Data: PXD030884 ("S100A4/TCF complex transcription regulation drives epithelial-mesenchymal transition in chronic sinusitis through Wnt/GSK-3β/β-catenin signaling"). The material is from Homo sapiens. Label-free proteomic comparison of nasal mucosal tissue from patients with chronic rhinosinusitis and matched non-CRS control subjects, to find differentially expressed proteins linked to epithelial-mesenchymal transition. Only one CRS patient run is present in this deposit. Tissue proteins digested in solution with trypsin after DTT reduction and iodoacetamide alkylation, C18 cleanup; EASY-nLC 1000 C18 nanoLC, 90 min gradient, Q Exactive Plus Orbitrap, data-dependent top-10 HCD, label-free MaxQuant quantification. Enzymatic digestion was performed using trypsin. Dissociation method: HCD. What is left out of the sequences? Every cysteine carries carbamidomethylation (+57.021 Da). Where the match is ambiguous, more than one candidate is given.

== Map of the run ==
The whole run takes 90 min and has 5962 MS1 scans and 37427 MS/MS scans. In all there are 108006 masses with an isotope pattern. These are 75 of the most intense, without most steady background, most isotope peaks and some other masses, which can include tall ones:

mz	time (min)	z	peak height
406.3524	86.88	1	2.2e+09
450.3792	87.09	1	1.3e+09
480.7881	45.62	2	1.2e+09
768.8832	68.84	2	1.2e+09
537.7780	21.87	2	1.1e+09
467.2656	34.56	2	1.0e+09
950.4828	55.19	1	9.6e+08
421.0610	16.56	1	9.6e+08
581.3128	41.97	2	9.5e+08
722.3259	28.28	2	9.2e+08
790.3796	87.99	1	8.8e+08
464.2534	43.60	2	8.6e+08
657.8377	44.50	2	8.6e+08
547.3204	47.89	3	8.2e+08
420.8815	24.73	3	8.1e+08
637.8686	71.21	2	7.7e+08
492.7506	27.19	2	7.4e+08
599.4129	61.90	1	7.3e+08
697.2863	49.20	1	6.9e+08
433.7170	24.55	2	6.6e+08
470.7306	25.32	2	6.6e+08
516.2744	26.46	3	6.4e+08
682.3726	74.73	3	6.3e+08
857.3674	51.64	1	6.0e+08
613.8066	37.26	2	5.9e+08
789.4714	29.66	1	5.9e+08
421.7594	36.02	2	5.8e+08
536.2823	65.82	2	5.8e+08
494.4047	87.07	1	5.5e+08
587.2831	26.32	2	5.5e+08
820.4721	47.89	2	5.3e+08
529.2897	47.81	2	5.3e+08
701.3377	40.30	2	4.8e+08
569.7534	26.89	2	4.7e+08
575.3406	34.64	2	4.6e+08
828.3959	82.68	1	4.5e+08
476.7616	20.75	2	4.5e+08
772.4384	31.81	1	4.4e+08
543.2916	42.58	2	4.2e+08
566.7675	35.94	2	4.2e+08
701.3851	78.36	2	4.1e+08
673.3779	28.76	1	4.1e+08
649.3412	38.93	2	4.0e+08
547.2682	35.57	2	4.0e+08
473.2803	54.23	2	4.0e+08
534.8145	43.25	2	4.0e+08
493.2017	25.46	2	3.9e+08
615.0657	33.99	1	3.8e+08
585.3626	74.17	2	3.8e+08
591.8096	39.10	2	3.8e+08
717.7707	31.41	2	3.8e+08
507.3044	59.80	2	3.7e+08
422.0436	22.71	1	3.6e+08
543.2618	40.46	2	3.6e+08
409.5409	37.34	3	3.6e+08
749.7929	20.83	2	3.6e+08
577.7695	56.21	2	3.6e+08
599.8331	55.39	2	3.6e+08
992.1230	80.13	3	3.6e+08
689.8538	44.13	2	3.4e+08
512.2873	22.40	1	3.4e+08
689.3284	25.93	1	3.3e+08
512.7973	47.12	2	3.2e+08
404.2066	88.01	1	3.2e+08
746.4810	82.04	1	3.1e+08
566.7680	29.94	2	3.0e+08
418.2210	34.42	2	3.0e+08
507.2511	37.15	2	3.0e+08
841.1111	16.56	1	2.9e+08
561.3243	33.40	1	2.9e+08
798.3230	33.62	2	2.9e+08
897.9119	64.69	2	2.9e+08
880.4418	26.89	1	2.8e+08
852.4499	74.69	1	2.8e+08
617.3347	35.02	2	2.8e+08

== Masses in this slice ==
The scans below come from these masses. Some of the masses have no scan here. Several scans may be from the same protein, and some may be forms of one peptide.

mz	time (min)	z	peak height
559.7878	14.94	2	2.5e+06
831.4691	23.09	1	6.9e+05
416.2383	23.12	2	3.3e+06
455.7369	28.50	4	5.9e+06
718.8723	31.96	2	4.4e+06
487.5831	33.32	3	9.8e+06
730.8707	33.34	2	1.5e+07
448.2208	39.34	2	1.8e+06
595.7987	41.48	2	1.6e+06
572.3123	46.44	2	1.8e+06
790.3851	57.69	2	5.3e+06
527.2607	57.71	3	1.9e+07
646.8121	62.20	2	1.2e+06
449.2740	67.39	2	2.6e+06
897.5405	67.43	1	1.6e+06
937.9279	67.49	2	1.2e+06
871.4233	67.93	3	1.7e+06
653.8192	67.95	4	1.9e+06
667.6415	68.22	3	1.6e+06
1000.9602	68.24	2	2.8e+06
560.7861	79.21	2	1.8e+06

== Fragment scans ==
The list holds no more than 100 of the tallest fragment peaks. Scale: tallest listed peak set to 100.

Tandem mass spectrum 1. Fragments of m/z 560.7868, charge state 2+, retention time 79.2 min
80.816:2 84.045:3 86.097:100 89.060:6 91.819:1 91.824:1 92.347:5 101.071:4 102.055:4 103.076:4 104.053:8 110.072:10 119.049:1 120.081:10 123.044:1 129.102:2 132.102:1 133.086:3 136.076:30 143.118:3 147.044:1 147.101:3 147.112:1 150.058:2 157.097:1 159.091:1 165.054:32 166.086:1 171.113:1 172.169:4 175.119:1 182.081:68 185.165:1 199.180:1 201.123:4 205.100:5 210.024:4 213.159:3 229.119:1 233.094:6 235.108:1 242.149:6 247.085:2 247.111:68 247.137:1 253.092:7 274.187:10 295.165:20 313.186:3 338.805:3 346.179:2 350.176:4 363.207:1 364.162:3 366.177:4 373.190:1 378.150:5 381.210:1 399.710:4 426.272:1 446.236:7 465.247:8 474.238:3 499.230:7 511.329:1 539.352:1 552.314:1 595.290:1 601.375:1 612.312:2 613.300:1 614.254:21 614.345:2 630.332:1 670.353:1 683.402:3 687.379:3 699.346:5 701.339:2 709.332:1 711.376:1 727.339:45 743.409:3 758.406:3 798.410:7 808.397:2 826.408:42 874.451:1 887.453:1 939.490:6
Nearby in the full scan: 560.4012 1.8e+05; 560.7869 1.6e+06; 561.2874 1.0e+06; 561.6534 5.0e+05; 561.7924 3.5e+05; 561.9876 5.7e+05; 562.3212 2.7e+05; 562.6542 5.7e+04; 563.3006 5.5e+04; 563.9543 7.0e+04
Suggested sequence: TMLQIGVMPM - probable, 90%
From: Phospholipid transfer protein (PLTP, P55058)
Explained peaks: 150.06 [y1] | 247.11 [y2] | 378.15 [y3] | 233.09 [b2] | 346.18 [b3] | 474.24 [b4] | 743.41 [b7] | 874.45 [b8] | 205.10 [a2] | 373.19 [internal MLQ] | 84.05 [Imm-Q-NH3] | 86.10 [Imm-L/I] | 101.07 [Imm-Q] | 104.05 [Imm-M]

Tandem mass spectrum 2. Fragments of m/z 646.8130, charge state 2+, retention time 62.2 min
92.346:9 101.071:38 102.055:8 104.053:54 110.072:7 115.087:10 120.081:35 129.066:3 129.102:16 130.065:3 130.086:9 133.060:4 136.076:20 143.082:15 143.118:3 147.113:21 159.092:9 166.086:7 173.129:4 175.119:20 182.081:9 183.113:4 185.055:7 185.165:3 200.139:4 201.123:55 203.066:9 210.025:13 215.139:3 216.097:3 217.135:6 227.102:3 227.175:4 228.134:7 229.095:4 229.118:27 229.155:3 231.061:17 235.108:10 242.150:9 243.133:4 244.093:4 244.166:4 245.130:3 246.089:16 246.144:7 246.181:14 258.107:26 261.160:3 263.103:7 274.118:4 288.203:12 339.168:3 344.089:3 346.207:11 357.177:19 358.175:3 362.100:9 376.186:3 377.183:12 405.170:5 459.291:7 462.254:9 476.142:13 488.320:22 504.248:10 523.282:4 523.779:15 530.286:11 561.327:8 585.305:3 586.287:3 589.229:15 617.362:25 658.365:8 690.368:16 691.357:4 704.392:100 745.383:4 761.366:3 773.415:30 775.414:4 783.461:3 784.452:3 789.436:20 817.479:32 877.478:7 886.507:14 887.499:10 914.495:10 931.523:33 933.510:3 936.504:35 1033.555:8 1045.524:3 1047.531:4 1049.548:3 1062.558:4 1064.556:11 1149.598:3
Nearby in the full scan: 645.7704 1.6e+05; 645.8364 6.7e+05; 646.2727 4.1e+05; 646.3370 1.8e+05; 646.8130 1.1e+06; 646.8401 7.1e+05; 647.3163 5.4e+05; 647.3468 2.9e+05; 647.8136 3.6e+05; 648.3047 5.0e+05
Suggested sequence: DDMNLSESLLR - secure, 99%
From: Eukaryotic initiation factor 4A-I (EIF4A1, P60842)
Explained peaks: 175.12 [y1] | 288.20 [y2] | 488.32 [y4] | 617.36 [y5] | 704.39 [y6] | 817.48 [y7] | 931.52 [y8] | 1062.56 [y9] | 231.06 [b2] | 362.10 [b3] | 476.14 [b4] | 589.23 [b5] | 914.50 [y8-NH3] | 1045.52 [y9-NH3] | 344.09 [b3-H2O] | 203.07 [a2] | 102.06 [Imm-E] | 104.05 [Imm-M]

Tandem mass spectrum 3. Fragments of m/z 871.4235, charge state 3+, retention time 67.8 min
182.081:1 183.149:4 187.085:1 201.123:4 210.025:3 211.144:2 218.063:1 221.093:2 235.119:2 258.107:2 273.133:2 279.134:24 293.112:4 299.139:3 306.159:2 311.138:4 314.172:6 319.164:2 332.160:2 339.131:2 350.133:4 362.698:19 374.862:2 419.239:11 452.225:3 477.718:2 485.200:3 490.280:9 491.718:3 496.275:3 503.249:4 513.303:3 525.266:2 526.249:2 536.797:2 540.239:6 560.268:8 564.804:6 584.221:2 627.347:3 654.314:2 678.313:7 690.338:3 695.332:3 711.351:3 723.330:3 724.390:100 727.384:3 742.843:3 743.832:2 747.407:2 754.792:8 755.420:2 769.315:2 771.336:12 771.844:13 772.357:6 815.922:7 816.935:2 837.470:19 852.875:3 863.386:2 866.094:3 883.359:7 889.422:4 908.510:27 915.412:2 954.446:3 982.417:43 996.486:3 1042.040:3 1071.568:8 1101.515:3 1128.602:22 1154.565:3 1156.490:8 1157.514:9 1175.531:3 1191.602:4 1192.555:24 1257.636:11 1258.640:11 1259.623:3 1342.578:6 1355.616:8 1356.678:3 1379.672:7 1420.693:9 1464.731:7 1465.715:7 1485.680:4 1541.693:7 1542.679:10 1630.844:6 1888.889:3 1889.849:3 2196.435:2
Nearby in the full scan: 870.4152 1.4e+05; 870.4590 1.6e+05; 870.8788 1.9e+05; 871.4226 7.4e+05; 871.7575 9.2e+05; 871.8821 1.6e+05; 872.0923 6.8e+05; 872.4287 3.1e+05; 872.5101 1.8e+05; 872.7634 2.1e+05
Suggested sequence: DSGDGVTHNVPIYEGYALPHAIMR - secure, 99%
From: Actin, aortic smooth muscle (ACTA2, P62736) (or a close relative)
Explained peaks: 306.16 [y2] | 419.24 [y3] | 490.28 [y4] | 627.35 [y5] | 314.17 [y5^2] | 724.39 [y6] | 362.70 [y6^2] | 837.47 [y7] | 908.51 [y8] | 1071.57 [y9] | 1128.60 [y10] | 564.80 [y10^2] | 1257.64 [y11] | 1420.69 [y12] | 1630.84 [y14] | 815.92 [y14^2] | 769.32 [b8] | 883.36 [b9] | 982.42 [b10] | 491.72 [b10^2] | 540.24 [b11^2] | 1192.56 [b12] | 1355.62 [b13] | 678.31 [b13^2] | 742.84 [b14^2] | 1541.69 [b15] | 771.34 [b15^2] | 852.88 [b16^2] | 1888.89 [b18] | 1175.53 [b12-NH3] | 183.15 [internal PI-CO] | 201.12 [internal VT] | 211.14 [internal PI] | 221.09 [internal GY] | 235.12 [internal PH] | 293.11 [internal YE] | 350.13 [internal YEG] | 452.23 [internal VTHN] | 503.25 [internal PIYE] | 560.27 [internal PIYEG] | 723.33 [internal PIYEGY] | 771.84 [b15^2 isotope] | 1258.64 [y11 isotope]

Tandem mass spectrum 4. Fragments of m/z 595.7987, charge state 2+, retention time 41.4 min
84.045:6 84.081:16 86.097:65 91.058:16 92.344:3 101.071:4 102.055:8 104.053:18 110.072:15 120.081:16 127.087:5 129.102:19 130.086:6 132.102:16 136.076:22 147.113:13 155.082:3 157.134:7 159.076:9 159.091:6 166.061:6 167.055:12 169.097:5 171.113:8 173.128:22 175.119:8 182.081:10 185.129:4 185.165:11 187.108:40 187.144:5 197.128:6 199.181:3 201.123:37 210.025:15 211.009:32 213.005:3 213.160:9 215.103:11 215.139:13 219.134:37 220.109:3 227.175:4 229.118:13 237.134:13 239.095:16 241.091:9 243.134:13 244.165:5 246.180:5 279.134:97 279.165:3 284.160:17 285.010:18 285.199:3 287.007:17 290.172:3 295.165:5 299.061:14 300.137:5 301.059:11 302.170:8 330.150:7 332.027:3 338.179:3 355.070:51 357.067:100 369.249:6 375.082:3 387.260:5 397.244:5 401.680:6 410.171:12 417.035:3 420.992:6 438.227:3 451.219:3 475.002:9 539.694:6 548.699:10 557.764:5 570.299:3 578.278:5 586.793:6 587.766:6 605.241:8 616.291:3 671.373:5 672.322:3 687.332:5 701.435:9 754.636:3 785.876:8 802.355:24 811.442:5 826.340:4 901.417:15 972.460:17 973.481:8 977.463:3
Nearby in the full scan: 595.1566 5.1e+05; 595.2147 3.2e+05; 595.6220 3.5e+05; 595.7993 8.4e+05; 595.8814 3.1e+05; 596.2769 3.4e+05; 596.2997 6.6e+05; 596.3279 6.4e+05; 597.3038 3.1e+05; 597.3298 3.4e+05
Suggested sequence: KATDAEADVASL - secure, 99%
From: Tropomyosin alpha-1 chain (TPM1, P09493) (or a close relative)
Explained peaks: 132.10 [y1] | 219.13 [y2] | 290.17 [y3] | 616.29 [b6] | 687.33 [b7] | 802.36 [b8] | 401.68 [b8^2] | 901.42 [b9] | 451.22 [b9^2] | 972.46 [b10] | 201.12 [y2-H2O] | 284.16 [b3-NH3] | 300.14 [b6-NH3^2] | 586.79 [prec-H2O^2] | 84.05 [Imm-E-H2O] | 84.08 [Imm-K-NH3] | 86.10 [Imm-L/I] | 102.06 [Imm-E]

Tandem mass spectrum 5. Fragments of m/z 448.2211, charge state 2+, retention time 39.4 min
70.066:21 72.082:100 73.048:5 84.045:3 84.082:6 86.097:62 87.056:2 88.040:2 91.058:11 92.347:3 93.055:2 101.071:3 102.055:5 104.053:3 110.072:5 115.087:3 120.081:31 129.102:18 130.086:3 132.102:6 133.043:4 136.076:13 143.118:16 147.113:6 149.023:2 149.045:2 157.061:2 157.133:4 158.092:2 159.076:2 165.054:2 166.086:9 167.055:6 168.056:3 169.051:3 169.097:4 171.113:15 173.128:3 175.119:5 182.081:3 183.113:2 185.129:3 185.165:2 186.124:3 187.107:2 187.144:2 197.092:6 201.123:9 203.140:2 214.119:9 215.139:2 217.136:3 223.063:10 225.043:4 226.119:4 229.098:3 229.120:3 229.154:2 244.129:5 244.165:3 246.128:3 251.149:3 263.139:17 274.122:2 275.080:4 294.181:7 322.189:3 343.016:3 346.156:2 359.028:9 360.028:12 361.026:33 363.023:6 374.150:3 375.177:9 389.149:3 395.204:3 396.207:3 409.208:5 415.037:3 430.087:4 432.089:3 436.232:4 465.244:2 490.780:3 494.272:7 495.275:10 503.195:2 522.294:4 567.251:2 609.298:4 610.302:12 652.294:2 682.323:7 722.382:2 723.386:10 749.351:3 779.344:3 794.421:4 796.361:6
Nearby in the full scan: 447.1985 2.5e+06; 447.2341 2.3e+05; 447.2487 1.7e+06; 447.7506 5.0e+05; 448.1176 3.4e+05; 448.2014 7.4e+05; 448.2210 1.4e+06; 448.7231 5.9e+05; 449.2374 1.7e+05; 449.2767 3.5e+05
Suggested sequence: VNCLDKF - probable, 85%
From: LIM and SH3 domain protein 1 (LASP1, Q14847)
Explained peaks: 166.09 [y1] | 294.18 [y2] | 409.21 [y3] | 522.29 [y4] | 682.32 [y5] | 796.36 [y6] | 214.12 [b2] | 374.15 [b3] | 779.34 [y6-NH3] | 197.09 [b2-NH3] | 186.12 [a2] | 346.16 [a3] | 389.15 [internal CLD] | 503.20 [internal NCLD] | 72.08 [Imm-V] | 84.08 [Imm-K-NH3] | 86.10 [Imm-L/I] | 87.06 [Imm-N] | 88.04 [Imm-D] | 120.08 [Imm-F] | 133.04 [Imm-C(cam)]

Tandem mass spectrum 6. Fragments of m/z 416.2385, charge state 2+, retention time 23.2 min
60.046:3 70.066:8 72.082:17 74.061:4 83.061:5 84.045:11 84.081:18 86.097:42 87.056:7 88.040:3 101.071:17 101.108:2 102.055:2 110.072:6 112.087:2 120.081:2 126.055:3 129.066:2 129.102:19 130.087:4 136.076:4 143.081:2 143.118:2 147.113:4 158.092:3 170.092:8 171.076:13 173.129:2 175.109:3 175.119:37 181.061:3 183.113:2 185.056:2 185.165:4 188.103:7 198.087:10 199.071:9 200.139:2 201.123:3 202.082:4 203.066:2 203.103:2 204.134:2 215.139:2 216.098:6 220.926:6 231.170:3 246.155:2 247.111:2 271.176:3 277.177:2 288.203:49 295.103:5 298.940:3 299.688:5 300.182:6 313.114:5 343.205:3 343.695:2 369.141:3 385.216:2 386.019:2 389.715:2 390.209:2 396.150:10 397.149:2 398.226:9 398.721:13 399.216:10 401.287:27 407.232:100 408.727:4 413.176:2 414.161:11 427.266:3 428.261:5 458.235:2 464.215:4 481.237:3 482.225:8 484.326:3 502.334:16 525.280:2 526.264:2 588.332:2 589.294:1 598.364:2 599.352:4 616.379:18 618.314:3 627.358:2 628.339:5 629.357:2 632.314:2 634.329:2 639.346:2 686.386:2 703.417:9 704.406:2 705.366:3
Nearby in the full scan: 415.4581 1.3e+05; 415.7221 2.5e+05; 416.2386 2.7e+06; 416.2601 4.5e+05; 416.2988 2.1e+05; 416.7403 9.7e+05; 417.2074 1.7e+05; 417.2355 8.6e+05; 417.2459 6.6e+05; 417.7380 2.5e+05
Suggested sequence: QSNTILR - secure, 99%
From: Glutathione S-transferase P (GSTP1, P09211)
Explained peaks: 175.12 [y1] | 288.20 [y2] | 401.29 [y3] | 502.33 [y4] | 616.38 [y5] | 703.42 [y6] | 216.10 [b2] | 158.09 [y1-NH3] | 271.18 [y2-NH3] | 484.33 [y4-H2O] | 598.36 [y5-H2O] | 599.35 [y5-NH3] | 299.69 [y5-H2O^2] | 300.18 [y5-NH3^2] | 686.39 [y6-NH3] | 343.21 [y6-H2O^2] | 343.70 [y6-NH3^2] | 198.09 [b2-H2O] | 199.07 [b2-NH3] | 313.11 [b3-NH3] | 413.18 [b4-H2O] | 414.16 [b4-NH3] | 526.26 [b5-H2O] | 639.35 [b6-H2O] | 101.07 [a1] | 188.10 [a2] | 407.23 [prec-H2O^2] | 202.08 [internal SN] | 215.14 [internal TI] | 60.05 [Imm-S] | 74.06 [Imm-T] | 84.05 [Imm-Q-NH3] | 86.10 [Imm-L/I] | 87.06 [Imm-N] | 112.09 [Imm-R-NH3]

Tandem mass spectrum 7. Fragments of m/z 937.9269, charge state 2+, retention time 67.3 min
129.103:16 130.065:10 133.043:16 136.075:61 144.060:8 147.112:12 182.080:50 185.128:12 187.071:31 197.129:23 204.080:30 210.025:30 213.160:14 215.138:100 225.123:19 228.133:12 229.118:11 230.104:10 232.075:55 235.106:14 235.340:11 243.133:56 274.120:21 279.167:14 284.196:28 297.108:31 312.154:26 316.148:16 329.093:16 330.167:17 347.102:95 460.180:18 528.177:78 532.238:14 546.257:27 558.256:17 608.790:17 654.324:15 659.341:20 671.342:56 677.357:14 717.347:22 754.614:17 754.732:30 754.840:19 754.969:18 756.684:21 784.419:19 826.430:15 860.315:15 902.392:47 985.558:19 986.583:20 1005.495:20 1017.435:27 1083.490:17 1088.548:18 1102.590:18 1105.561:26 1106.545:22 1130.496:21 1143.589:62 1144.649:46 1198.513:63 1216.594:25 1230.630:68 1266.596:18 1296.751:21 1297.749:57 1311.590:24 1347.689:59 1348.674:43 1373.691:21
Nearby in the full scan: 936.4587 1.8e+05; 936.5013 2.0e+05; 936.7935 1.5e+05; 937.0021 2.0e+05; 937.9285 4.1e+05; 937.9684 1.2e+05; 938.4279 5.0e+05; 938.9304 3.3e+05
Suggested sequence: ELSSFIDKGQELCADY - secure, 99%
From: Vitamin D-binding protein (GC, P02774)
Explained peaks: 182.08 [y1] | 297.11 [y2] | 528.18 [y4] | 1083.49 [y9] | 1198.51 [y10] | 1311.59 [y11] | 243.13 [b2] | 330.17 [b3] | 677.36 [b6] | 1105.56 [b10] | 1347.69 [b12] | 225.12 [b2-H2O] | 312.15 [b3-H2O] | 546.26 [b5-H2O] | 659.34 [b6-H2O] | 1216.59 [b11-H2O] | 608.79 [b11-H2O^2] | 215.14 [a2] | 347.10 [internal CAD] | 133.04 [Imm-C(cam)] | 136.08 [Imm-Y]

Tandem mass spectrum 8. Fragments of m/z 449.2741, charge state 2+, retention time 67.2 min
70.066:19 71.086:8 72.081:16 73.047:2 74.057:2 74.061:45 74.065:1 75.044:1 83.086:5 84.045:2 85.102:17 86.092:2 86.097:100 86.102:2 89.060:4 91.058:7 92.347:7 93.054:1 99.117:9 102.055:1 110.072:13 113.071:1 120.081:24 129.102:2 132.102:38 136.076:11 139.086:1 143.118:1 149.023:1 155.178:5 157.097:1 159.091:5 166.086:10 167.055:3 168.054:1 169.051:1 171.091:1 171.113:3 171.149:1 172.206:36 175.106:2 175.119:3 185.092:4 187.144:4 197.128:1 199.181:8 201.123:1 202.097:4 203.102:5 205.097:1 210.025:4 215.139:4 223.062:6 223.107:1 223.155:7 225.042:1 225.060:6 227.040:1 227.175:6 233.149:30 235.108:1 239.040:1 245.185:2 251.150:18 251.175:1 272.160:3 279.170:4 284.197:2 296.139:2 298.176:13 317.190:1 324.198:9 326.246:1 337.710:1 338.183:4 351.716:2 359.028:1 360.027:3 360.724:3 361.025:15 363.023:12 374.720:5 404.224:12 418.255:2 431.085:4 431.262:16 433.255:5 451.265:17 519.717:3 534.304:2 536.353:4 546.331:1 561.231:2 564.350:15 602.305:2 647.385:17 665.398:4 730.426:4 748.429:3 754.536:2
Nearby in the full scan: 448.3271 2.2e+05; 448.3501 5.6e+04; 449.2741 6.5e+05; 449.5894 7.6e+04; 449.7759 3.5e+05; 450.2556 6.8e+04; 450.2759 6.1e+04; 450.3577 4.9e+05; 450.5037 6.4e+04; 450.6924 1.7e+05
Suggested sequence: HLSLLTTL - secure, 98%
From: Vitamin D-binding protein (GC, P02774)
Explained peaks: 132.10 [y1] | 233.15 [y2] | 251.15 [b2] | 338.18 [b3] | 451.27 [b4] | 564.35 [b5] | 665.40 [b6] | 215.14 [y2-H2O] | 433.26 [b4-H2O] | 324.20 [b6-H2O^2] | 748.43 [b7-H2O] | 374.72 [b7-H2O^2] | 223.16 [a2] | 536.35 [a5] | 74.06 [Imm-T] | 86.10 [Imm-L/I] | 110.07 [Imm-H]

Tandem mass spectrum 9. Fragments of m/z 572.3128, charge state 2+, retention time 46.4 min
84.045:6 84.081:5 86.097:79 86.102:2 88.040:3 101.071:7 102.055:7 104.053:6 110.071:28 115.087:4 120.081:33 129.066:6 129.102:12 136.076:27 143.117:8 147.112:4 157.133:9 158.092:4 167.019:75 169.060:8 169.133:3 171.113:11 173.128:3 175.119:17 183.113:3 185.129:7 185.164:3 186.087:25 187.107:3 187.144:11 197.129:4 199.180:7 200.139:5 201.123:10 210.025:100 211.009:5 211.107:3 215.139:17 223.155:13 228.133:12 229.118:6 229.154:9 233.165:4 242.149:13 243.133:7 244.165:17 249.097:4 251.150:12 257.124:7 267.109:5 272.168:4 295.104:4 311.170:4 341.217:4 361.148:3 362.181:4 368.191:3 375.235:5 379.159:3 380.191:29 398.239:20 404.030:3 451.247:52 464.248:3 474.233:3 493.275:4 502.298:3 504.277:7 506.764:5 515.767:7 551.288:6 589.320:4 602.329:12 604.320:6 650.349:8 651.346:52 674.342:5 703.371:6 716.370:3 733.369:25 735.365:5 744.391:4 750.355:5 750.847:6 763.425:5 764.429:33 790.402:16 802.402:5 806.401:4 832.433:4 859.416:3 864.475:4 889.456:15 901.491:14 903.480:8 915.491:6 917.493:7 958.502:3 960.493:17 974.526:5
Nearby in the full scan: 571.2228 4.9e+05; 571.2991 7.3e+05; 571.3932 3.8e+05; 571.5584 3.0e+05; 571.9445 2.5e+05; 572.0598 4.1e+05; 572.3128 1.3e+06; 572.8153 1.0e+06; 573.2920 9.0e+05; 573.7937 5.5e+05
Suggested sequence: IEHIFEISR - secure, 99%
From: Astrocytic phosphoprotein PEA-15 (PEA15, Q15121)
Explained peaks: 175.12 [y1] | 375.24 [y3] | 504.28 [y4] | 651.35 [y5] | 764.43 [y6] | 901.49 [y7] | 451.25 [y7^2] | 515.77 [y8^2] | 243.13 [b2] | 380.19 [b3] | 493.28 [b4] | 158.09 [y1-NH3] | 506.76 [y8-H2O^2] | 362.18 [b3-H2O] | 215.14 [a2] | 84.05 [Imm-E-H2O] | 86.10 [Imm-L/I] | 102.06 [Imm-E] | 110.07 [Imm-H] | 120.08 [Imm-F]

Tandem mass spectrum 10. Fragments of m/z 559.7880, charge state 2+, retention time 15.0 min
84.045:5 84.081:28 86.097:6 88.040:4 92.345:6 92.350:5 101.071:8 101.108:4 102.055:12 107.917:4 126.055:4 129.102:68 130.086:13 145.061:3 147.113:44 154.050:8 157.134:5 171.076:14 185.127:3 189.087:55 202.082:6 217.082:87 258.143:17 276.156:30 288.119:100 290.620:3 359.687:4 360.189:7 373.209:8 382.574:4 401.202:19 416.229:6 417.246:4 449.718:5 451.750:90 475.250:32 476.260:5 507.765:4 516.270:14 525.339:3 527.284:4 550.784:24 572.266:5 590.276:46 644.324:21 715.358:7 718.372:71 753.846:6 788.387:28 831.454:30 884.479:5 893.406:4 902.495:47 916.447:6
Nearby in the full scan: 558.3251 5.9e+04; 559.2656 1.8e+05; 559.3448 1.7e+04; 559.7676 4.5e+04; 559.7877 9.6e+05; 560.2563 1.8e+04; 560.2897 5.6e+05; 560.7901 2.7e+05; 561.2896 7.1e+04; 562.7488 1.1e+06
Suggested sequence: SEALKDAQEK - secure, 99%
From: Tropomyosin alpha-1 chain (TPM1, P09493) (or a close relative)
Explained peaks: 147.11 [y1] | 276.16 [y2] | 475.25 [y4] | 590.28 [y5] | 718.37 [y6] | 359.69 [y6^2] | 831.45 [y7] | 416.23 [y7^2] | 902.50 [y8] | 451.75 [y8^2] | 516.27 [y9^2] | 217.08 [b2] | 288.12 [b3] | 401.20 [b4] | 644.32 [b6] | 715.36 [b7] | 129.10 [y1-H2O] | 130.09 [y1-NH3] | 258.14 [y2-H2O] | 572.27 [y5-H2O] | 884.48 [y8-H2O] | 189.09 [a2] | 373.21 [a4] | 550.78 [prec-H2O^2] | 157.13 [internal AL-CO] | 185.13 [internal AL] | 84.05 [Imm-E-H2O] | 84.08 [Imm-K-NH3] | 86.10 [Imm-L/I] | 88.04 [Imm-D] | 101.07 [Imm-Q] | 101.11 [Imm-K] | 102.06 [Imm-E]

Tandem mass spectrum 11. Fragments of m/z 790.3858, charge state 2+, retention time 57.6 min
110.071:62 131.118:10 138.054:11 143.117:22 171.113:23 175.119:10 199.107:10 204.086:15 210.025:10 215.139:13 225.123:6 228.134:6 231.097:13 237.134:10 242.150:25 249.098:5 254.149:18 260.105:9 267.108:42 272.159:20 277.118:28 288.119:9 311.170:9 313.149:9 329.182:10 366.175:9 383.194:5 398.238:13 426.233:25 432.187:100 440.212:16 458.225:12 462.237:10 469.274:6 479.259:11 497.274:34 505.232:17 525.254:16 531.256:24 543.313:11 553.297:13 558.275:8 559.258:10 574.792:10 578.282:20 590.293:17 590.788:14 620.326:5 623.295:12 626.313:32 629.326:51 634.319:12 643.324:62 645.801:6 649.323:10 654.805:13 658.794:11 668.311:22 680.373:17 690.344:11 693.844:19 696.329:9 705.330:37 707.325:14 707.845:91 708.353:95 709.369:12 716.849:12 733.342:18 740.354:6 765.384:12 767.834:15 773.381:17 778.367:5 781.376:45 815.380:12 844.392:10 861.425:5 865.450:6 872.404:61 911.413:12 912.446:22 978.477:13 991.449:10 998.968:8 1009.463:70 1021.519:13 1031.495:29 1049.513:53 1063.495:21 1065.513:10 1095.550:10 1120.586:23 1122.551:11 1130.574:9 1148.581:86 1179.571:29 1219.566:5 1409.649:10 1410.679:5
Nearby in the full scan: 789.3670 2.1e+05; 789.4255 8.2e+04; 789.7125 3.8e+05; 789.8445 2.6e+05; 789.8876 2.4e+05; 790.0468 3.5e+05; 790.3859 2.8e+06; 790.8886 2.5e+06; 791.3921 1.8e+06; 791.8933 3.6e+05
Suggested sequence: GLTEGLHGFHVHEF - secure, 99%
From: Superoxide dismutase [Cu-Zn] (SOD1, P00441)
Explained peaks: 432.19 [y3] | 531.26 [y4] | 668.31 [y5] | 815.38 [y6] | 872.40 [y7] | 1009.46 [y8] | 505.23 [y8^2] | 1122.55 [y9] | 1179.57 [y10] | 590.29 [y10^2] | 654.81 [y11^2] | 1409.65 [y12] | 705.33 [y12^2] | 171.11 [b2] | 272.16 [b3] | 458.23 [b5] | 708.35 [b7] | 765.38 [b8] | 383.19 [b8^2] | 912.45 [b9] | 1049.51 [b10] | 525.25 [b10^2] | 1148.58 [b11] | 574.79 [b11^2] | 643.32 [b12^2] | 707.85 [b13^2] | 277.12 [y2-H2O] | 991.45 [y8-H2O] | 645.80 [y11-H2O^2] | 696.33 [y12-H2O^2] | 254.15 [b3-H2O] | 440.21 [b5-H2O] | 553.30 [b6-H2O] | 690.34 [b7-H2O] | 1031.50 [b10-H2O] | 1130.57 [b11-H2O] | 634.32 [b12-H2O^2] | 143.12 [a2] | 680.37 [a7] | 1021.52 [a10] | 1120.59 [a11] | 781.38 [prec-H2O^2] | 215.14 [internal LT] | 231.10 [internal TE] | 237.13 [internal HV] | 249.10 [internal HE-H2O] | 267.11 [internal HE] | 288.12 [internal TEG] | 366.18 [internal VHE] | 110.07 [Imm-H]

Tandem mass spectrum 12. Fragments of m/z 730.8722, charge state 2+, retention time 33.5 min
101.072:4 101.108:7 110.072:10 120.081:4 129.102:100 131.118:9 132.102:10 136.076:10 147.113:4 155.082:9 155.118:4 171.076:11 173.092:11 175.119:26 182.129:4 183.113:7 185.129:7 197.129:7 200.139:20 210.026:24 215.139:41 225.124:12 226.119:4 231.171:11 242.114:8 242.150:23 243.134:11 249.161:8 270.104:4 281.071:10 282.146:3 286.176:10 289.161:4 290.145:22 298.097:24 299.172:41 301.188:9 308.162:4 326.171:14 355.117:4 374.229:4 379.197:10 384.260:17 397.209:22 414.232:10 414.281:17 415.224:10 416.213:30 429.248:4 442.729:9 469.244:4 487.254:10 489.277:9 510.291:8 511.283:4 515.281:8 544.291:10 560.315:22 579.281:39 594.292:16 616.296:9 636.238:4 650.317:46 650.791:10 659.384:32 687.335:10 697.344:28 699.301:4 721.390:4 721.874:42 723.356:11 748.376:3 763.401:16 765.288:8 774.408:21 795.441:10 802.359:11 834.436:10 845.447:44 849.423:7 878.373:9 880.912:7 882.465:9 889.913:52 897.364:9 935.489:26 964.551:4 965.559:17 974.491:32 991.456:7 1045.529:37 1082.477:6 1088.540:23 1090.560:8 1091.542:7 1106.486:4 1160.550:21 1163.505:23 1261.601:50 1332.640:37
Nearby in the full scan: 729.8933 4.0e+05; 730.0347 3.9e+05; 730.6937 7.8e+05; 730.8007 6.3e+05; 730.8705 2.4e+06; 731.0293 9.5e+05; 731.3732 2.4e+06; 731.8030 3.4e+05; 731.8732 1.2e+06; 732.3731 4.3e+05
Compared with scan 4, the neutral mass is about 270.15 Da heavier. Recurring here: that scan's b6, b7 and b8. Moved by the same mass: that scan's y2 to 489.28 (y4 here), y3 to 560.32 (y5 here).
Suggested sequence: KATDAEADVASLNR - secure, 99%
From: Tropomyosin alpha-1 chain (TPM1, P09493) (or a close relative)
Explained peaks: 175.12 [y1] | 289.16 [y2] | 489.28 [y4] | 560.32 [y5] | 659.38 [y6] | 774.41 [y7] | 845.45 [y8] | 974.49 [y9] | 1045.53 [y10] | 1160.55 [y11] | 1261.60 [y12] | 1332.64 [y13] | 200.14 [b2] | 301.19 [b3] | 416.21 [b4] | 487.25 [b5] | 616.30 [b6] | 687.34 [b7] | 802.36 [b8] | 379.20 [y7-NH3^2] | 182.13 [b2-H2O] | 183.11 [b2-NH3] | 469.24 [b5-H2O] | 101.11 [a1] | 721.87 [prec-H2O^2]

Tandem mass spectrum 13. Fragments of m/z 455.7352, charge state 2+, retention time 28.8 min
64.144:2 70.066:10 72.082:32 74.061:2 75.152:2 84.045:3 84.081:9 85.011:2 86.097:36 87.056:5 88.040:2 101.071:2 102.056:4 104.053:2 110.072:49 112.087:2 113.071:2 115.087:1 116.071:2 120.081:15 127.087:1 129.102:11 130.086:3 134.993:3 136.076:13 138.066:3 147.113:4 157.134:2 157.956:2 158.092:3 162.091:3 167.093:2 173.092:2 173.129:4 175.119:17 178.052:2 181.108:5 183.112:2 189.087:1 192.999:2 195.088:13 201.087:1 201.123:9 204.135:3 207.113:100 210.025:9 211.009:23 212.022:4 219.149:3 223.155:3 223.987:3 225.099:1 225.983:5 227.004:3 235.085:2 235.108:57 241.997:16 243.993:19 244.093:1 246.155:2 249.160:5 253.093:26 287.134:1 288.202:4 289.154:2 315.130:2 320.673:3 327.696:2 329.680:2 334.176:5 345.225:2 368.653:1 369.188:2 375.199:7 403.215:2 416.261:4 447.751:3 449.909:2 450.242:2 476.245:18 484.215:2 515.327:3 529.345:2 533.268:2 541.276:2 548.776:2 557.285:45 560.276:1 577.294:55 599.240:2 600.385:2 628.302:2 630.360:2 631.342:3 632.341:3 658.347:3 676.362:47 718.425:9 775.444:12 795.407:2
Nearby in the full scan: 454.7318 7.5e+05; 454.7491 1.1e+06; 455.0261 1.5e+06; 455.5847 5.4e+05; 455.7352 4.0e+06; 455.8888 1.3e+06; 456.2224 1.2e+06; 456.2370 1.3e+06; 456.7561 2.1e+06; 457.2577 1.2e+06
Suggested sequence: SFVTTAER - probable, 95%
From: Actin, aortic smooth muscle (ACTA2, P62736) (or a close relative)
Explained peaks: 175.12 [y1] | 375.20 [y3] | 476.25 [y4] | 577.29 [y5] | 289.15 [y5^2] | 676.36 [y6] | 235.11 [b2] | 334.18 [b3] | 158.09 [y1-NH3] | 287.13 [y2-NH3] | 658.35 [y6-H2O] | 329.68 [y6-H2O^2] | 403.22 [y7-H2O^2] | 207.11 [a2] | 173.09 [internal TA] | 173.13 [internal VT-CO] | 183.11 [internal VT-H2O] | 201.09 [internal AE] | 201.12 [internal VT] | 72.08 [Imm-V] | 74.06 [Imm-T] | 84.05 [Imm-E-H2O] | 102.06 [Imm-E] | 112.09 [Imm-R-NH3] | 120.08 [Imm-F]

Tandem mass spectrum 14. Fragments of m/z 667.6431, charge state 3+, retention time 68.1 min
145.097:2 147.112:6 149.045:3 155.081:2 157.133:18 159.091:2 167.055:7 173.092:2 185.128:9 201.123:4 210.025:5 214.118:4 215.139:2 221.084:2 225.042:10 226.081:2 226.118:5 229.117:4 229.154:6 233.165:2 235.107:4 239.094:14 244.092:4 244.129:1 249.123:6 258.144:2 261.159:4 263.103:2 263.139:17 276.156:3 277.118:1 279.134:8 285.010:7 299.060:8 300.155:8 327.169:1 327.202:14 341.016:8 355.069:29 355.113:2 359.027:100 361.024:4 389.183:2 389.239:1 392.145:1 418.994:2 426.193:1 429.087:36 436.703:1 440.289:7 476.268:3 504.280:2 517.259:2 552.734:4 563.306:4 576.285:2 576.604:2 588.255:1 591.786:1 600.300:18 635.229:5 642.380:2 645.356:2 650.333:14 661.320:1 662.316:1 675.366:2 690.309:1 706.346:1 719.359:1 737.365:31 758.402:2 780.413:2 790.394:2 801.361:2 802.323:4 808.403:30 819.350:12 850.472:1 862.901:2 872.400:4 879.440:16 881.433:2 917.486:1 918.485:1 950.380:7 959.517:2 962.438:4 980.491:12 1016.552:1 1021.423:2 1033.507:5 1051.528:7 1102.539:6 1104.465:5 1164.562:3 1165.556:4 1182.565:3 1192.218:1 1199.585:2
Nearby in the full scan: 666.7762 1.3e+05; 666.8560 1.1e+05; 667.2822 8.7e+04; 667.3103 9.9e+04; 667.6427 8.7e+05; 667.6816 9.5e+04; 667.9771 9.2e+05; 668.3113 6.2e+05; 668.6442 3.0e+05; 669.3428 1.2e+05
Suggested sequence: ALDFENEMATAASSSSLEK - secure, 99%
From: Actin, aortic smooth muscle (ACTA2, P62736) (or a close relative)
Explained peaks: 147.11 [y1] | 276.16 [y2] | 389.24 [y3] | 476.27 [y4] | 563.31 [y5] | 650.33 [y6] | 737.37 [y7] | 808.40 [y8] | 879.44 [y9] | 980.49 [y10] | 1051.53 [y11] | 1182.57 [y12] | 591.79 [y12^2] | 185.13 [b2] | 300.16 [b3] | 690.31 [b6] | 819.35 [b7] | 1021.42 [b9] | 258.14 [y2-H2O] | 719.36 [y7-H2O] | 790.39 [y8-H2O] | 1033.51 [y11-H2O] | 517.26 [y11-H2O^2] | 1164.56 [y12-H2O] | 802.32 [b7-NH3] | 1104.47 [b10-H2O] | 157.13 [a2] | 662.32 [a6] | 226.12 [internal ATA-H2O] | 244.13 [internal ATA] | 392.15 [internal DFE] | 1165.56 [y12-H2O isotope]

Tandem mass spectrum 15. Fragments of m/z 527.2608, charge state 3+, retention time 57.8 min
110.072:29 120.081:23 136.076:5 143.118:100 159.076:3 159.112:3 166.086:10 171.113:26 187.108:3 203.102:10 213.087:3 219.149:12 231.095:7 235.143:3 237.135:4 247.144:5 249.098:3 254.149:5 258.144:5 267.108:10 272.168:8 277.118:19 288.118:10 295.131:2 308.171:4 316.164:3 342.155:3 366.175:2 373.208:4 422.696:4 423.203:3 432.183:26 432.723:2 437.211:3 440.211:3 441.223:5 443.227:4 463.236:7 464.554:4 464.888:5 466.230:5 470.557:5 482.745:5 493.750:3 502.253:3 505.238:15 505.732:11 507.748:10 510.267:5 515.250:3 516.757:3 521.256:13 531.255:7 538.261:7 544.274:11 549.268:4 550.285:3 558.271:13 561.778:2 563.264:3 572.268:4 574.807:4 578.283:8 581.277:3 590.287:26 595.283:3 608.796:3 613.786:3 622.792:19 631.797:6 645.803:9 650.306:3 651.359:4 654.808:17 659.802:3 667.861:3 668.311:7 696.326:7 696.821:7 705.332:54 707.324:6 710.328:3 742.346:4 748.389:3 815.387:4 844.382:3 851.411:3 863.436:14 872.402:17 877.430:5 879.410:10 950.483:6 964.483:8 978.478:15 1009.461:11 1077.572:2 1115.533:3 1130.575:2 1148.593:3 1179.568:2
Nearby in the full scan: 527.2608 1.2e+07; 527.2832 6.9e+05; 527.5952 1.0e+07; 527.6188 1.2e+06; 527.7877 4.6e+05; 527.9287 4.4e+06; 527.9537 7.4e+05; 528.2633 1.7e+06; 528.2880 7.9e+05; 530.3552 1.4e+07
Same neutral mass as scan 11, at another charge and at about the same time. Recurring here: that scan's y6, y7, y8, y8^2, y10, y10^2, y11^2 and y12^2.
Suggested sequence: GLTEGLHGFHVHEF - secure, 99%
From: Superoxide dismutase [Cu-Zn] (SOD1, P00441)
Explained peaks: 166.09 [y1] | 295.13 [y2] | 432.18 [y3] | 531.26 [y4] | 668.31 [y5] | 815.39 [y6] | 872.40 [y7] | 1009.46 [y8] | 505.24 [y8^2] | 561.78 [y9^2] | 1179.57 [y10] | 590.29 [y10^2] | 654.81 [y11^2] | 705.33 [y12^2] | 470.56 [y12^3] | 171.11 [b2] | 1148.59 [b11] | 277.12 [y2-H2O] | 650.31 [y5-H2O] | 581.28 [y10-H2O^2] | 645.80 [y11-H2O^2] | 696.33 [y12-H2O^2] | 254.15 [b3-H2O] | 440.21 [b5-H2O] | 1130.58 [b11-H2O] | 143.12 [a2] | 521.26 [prec-H2O^3] | 203.10 [internal TE-CO] | 213.09 [internal TE-H2O] | 231.10 [internal TE] | 237.14 [internal HV] | 249.10 [internal HE-H2O] | 267.11 [internal HE] | 288.12 [internal TEG] | 308.17 [internal GLH] | 342.16 [internal HGF] | 366.18 [internal VHE] | 437.21 [internal EGLH] | 441.22 [internal GFHV] | 110.07 [Imm-H] | 120.08 [Imm-F] | 696.82 [y12-H2O^2 isotope]

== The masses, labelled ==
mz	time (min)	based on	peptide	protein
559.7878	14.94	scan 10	SEALKDAQEK	TPM1 (or a close relative)
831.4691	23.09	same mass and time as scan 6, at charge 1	QSNTILR	GSTP1
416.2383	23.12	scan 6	QSNTILR	GSTP1
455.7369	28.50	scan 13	SFVTTAER	ACTA2 (or a close relative)
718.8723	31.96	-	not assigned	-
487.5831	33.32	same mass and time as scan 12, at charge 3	KATDAEADVASLNR	TPM1 (or a close relative)
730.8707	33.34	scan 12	KATDAEADVASLNR	TPM1 (or a close relative)
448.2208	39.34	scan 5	VNCLDKF	LASP1
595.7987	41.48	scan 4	KATDAEADVASL	TPM1 (or a close relative)
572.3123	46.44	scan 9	IEHIFEISR	PEA15
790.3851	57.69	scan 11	GLTEGLHGFHVHEF	SOD1
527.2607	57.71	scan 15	GLTEGLHGFHVHEF	SOD1
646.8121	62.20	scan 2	DDMNLSESLLR	EIF4A1
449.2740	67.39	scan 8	HLSLLTTL	GC
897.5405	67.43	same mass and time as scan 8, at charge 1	HLSLLTTL	GC
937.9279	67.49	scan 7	ELSSFIDKGQELCADY	GC
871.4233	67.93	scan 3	DSGDGVTHNVPIYEGYALPHAIMR	ACTA2 (or a close relative)
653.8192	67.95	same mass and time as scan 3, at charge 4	DSGDGVTHNVPIYEGYALPHAIMR	ACTA2 (or a close relative)
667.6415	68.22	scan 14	ALDFENEMATAASSSSLEK	ACTA2 (or a close relative)
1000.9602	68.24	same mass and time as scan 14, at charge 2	ALDFENEMATAASSSSLEK	ACTA2 (or a close relative)
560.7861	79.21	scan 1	TMLQIGVMPM	PLTP

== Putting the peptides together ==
- Scans 3, 13 and 14: 3 peptides of Actin, aortic smooth muscle (ACTA2, P62736). These scans cover residues 156-179, 201-208 and 222-240 of its 377 residues. Each could also come from a close relative.
- Scans 4, 10 and 12: 3 peptides of Tropomyosin alpha-1 chain (TPM1, P09493). These scans cover residues 61-70 and 77-90 of its 284 residues. Each could also come from a close relative.
- Scans 7 and 8: 2 peptides of Vitamin D-binding protein (GC, P02774). These scans cover residues 208-215 and 395-410 of its 474 residues.